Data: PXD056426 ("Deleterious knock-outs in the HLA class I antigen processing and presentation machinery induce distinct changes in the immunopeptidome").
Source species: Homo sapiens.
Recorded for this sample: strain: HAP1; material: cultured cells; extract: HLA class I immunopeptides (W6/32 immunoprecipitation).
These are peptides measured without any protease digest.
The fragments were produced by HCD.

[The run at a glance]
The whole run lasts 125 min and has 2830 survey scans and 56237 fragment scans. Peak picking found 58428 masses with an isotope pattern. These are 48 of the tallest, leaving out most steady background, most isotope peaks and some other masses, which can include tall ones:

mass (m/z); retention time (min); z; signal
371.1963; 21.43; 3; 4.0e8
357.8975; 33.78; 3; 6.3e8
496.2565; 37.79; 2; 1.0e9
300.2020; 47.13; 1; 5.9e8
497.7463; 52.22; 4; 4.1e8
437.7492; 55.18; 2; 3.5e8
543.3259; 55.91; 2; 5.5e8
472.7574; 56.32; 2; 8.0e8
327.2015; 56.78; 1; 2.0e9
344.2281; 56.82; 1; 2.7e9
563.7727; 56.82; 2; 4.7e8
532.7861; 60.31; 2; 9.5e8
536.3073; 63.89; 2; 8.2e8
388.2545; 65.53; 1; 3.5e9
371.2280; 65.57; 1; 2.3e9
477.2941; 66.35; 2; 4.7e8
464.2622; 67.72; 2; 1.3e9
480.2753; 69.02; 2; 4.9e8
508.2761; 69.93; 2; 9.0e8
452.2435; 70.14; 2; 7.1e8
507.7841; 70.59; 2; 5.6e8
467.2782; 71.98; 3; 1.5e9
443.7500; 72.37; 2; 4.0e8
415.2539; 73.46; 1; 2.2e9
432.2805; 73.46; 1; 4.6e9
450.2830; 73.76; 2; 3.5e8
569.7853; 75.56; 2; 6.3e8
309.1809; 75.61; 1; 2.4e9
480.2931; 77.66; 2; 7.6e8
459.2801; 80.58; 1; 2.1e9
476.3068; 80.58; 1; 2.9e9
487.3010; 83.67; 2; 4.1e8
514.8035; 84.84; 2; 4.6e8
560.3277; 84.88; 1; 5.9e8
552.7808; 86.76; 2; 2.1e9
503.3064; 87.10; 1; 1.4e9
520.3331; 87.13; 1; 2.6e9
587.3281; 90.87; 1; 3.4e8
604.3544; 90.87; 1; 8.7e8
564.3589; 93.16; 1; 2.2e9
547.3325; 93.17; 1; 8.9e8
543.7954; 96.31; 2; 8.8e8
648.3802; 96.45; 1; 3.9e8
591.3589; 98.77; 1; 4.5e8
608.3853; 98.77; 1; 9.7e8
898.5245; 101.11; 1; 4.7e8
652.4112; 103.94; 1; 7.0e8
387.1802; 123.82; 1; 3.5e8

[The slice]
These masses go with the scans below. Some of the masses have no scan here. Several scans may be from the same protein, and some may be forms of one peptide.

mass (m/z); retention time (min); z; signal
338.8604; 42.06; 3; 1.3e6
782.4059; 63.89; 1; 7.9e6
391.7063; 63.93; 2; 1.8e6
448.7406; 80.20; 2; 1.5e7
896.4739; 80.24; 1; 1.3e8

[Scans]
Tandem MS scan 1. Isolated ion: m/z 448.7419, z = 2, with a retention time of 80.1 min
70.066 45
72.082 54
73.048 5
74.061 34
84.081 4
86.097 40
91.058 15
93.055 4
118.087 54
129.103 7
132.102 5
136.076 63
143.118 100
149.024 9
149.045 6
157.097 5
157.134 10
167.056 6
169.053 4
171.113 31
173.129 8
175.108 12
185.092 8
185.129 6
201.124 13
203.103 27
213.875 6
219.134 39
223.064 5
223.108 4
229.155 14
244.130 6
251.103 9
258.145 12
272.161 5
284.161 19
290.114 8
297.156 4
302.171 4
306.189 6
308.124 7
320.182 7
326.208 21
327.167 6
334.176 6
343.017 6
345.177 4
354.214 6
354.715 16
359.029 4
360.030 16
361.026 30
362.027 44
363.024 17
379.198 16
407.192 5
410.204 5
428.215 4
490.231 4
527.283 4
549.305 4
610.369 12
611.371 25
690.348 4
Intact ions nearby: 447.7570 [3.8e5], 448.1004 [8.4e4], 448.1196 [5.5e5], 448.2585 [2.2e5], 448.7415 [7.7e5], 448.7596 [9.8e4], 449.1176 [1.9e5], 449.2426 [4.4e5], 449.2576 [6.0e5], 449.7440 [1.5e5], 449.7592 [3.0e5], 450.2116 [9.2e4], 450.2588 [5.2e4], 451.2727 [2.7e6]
Fragment ions:
* 118.09 = y1
* 219.13 = y2
* 320.18 = y3
* 171.11 = b2
* 334.18 = b3
* 201.12 = y2-H2O
* 302.17 = y3-H2O
* 143.12 = a2
* 129.10 = internal-GV-CO
* 157.10 = internal-GV
* 175.11 = internal-TT-CO
* 185.09 = internal-TT-H2O
* 203.10 = internal-TT
* 223.11 = internal-YS-CO
* 244.13 = internal-SGV
* 251.10 = internal-YS
* 258.15 = internal-GVT
* 290.11 = internal-YSG-H2O
* 308.12 = internal-YSG
* 345.18 = internal-SGVT
* 407.19 = internal-YSGV
* 72.08 = V immonium
* 74.06 = T immonium
* 86.10 = L/I immonium
* 136.08 = Y immonium
Potential peptides:
- GLYSGVTTV (fairly confident)

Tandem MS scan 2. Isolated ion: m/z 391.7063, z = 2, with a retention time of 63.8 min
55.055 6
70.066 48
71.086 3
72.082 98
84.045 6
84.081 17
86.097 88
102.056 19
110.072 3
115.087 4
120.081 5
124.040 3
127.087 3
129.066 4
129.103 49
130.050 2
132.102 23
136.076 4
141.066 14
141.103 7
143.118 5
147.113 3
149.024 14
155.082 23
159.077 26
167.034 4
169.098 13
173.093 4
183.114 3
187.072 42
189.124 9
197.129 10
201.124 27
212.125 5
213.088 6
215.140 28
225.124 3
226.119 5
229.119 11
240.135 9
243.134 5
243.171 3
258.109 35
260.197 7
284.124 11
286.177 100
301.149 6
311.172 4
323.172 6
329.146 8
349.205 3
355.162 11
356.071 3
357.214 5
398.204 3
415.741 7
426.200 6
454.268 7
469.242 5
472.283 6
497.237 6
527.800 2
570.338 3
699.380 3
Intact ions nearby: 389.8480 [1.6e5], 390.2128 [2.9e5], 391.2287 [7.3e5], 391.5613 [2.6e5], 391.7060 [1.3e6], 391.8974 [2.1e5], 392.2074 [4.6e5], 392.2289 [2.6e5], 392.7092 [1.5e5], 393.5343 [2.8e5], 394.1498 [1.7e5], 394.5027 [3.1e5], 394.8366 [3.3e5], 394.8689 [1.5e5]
Fragment ions:
* 132.10 = y1
* 189.12 = y2
* 286.18 = y3
* 357.21 = y4
* 454.27 = y5
* 187.07 = b2
* 258.11 = b3
* 329.15 = b4
* 426.20 = b5
* 497.24 = b6
* 159.08 = a2
* 301.15 = a4
* 398.20 = a5
* 469.24 = a6
* 127.09 = internal-PG-CO
* 141.10 = internal-AP-CO
* 155.08 = internal-PG
* 169.10 = internal-AP
* 226.12 = internal-APG
* 240.14 = internal-AAP
* 311.17 = internal-AAPA
* 323.17 = internal-PAPG
* 70.07 = P immonium
* 84.05 = E-H2O immonium
* 86.10 = L/I immonium
* 102.06 = E immonium
Potential peptides:
- GEAAPAPGL (confident)

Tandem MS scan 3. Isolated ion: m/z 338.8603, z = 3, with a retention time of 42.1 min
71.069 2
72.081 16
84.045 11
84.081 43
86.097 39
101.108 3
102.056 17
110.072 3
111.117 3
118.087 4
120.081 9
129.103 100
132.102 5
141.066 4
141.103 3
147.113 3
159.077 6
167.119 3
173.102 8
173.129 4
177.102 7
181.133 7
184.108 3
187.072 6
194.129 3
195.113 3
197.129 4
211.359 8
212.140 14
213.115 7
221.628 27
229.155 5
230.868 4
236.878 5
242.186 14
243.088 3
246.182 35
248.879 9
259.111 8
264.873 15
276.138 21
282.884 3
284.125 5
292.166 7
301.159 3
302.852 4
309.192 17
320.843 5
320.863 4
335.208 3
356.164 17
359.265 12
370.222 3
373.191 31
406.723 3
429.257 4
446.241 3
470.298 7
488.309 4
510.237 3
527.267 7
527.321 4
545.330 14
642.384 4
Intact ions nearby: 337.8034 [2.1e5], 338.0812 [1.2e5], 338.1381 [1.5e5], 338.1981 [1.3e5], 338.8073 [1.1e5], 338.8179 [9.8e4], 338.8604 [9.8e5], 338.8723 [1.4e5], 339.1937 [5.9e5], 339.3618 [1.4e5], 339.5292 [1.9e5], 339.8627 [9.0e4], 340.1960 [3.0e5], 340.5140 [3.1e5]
Fragment ions:
* 118.09 = y1
* 246.18 = y2
* 359.27 = y3
* 488.31 = y4
* 545.33 = y5
* 642.38 = y6
* 370.22 = y7^2
* 276.14 = b2
* 373.19 = b3
* 527.27 = b5
* 229.16 = y2-NH3
* 470.30 = y4-H2O
* 527.32 = y5-H2O
* 212.14 = b2-CH4SO
* 259.11 = b2-NH3
* 309.19 = b3-CH4SO
* 356.16 = b3-NH3
* 510.24 = b5-NH3
* 101.11 = a1
* 284.13 = internal-PGE
* 72.08 = V immonium
* 84.05 = E-H2O immonium
* 84.08 = K-NH3 immonium
* 86.10 = L/I immonium
* 102.06 = E immonium
Potential peptides:
- KM[Oxidation]PPGEIKV (confident)

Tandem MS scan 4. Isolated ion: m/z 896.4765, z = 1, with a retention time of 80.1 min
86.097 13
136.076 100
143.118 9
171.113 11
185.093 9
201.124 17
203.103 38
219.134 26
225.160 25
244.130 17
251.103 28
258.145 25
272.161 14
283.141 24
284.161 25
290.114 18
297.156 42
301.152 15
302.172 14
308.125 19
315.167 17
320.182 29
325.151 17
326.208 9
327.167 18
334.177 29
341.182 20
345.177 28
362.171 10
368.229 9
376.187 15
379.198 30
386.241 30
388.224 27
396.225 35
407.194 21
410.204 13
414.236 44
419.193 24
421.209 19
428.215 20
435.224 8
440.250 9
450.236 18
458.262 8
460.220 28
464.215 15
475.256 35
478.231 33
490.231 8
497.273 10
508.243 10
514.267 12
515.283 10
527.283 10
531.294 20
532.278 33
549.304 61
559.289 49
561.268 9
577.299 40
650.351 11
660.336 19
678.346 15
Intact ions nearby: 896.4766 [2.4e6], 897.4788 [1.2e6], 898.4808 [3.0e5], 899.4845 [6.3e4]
Same neutral mass as scan 1, in a different charge state and at about the same time. The peaks in common include that scan's b2, b3, y2 and y3.
Fragment ions:
* 219.13 = y2
* 320.18 = y3
* 171.11 = b2
* 334.18 = b3
* 421.21 = b4
* 478.23 = b5
* 577.30 = b6
* 678.35 = b7
* 201.12 = y2-H2O
* 302.17 = y3-H2O
* 458.26 = y5-H2O
* 460.22 = b5-H2O
* 559.29 = b6-H2O
* 660.34 = b7-H2O
* 143.12 = a2
* 450.24 = a5
* 549.30 = a6
* 650.35 = a7
* 244.13 = internal-SGV
* 258.15 = internal-GVT
* 290.11 = internal-YSG-H2O
* 308.13 = internal-YSG
* 345.18 = internal-SGVT
* 407.19 = internal-YSGV
* 86.10 = L/I immonium
* 136.08 = Y immonium
Potential peptides:
- GLYSGVTTV (confident)

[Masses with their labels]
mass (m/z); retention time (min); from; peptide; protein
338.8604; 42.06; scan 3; KM[Oxidation]PPGEIKV; NDUFS2
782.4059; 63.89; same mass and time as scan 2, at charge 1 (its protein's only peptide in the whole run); GEAAPAPGL; DMRTA2 (rests on one peptide)
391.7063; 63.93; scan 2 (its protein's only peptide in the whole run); GEAAPAPGL; DMRTA2 (rests on one peptide)
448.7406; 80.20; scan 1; GLYSGVTTV; RRM1
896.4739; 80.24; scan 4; GLYSGVTTV; RRM1